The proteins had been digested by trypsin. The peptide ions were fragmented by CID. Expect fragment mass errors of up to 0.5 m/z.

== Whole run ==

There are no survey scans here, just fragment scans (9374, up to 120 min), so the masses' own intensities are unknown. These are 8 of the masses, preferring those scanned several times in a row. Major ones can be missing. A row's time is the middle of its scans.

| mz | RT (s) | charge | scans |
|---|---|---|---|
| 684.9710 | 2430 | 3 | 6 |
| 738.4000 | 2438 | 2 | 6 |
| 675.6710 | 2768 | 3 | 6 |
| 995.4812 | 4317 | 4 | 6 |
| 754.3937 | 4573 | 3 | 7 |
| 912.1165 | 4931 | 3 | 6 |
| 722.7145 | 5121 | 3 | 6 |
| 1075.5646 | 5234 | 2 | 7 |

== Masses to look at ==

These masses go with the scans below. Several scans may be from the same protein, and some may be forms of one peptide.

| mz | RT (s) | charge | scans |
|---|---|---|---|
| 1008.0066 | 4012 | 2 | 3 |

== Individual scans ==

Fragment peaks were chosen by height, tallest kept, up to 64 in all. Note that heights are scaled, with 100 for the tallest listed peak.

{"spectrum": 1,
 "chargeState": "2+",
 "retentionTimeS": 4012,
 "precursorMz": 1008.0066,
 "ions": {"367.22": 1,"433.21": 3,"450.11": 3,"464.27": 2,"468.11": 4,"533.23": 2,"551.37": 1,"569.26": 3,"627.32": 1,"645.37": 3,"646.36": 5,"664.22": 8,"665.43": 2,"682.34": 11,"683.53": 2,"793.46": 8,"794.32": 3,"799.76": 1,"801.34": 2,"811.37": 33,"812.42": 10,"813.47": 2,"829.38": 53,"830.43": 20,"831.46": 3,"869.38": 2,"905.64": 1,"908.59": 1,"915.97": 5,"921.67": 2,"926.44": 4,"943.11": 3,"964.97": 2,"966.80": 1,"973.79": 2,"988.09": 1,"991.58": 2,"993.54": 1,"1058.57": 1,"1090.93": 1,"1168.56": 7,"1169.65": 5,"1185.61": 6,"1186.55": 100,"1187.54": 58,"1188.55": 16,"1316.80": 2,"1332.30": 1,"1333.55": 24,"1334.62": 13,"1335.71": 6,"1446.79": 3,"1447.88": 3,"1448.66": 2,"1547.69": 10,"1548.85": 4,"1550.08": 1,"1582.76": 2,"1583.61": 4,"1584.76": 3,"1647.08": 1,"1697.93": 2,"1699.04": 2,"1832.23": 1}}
Peptide call: (+43.01)-TNRVMALPDEQATLDLGK, 30% or PIFGLTSNYKGM(+15.99)TREER, 25% or something else, 45%
Another sequence also explains some of the peaks.
Annotated peaks, taking the likeliest candidate: 646.36 y6; 1186.55 y11; 645.37 b5; 829.38 b7 +AL; 926.44 b8 +P; 1168.56 y11-H2O; 1582.76 y15-H2O; 811.37 b7-H2O; 830.43 b7 13C; 1169.65 y11-H2O 13C; 1187.54 y11 13C

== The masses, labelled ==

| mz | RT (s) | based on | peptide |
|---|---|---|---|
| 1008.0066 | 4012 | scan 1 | (+43.01)-TNRVMALPDEQATLDLGK (only a guess) |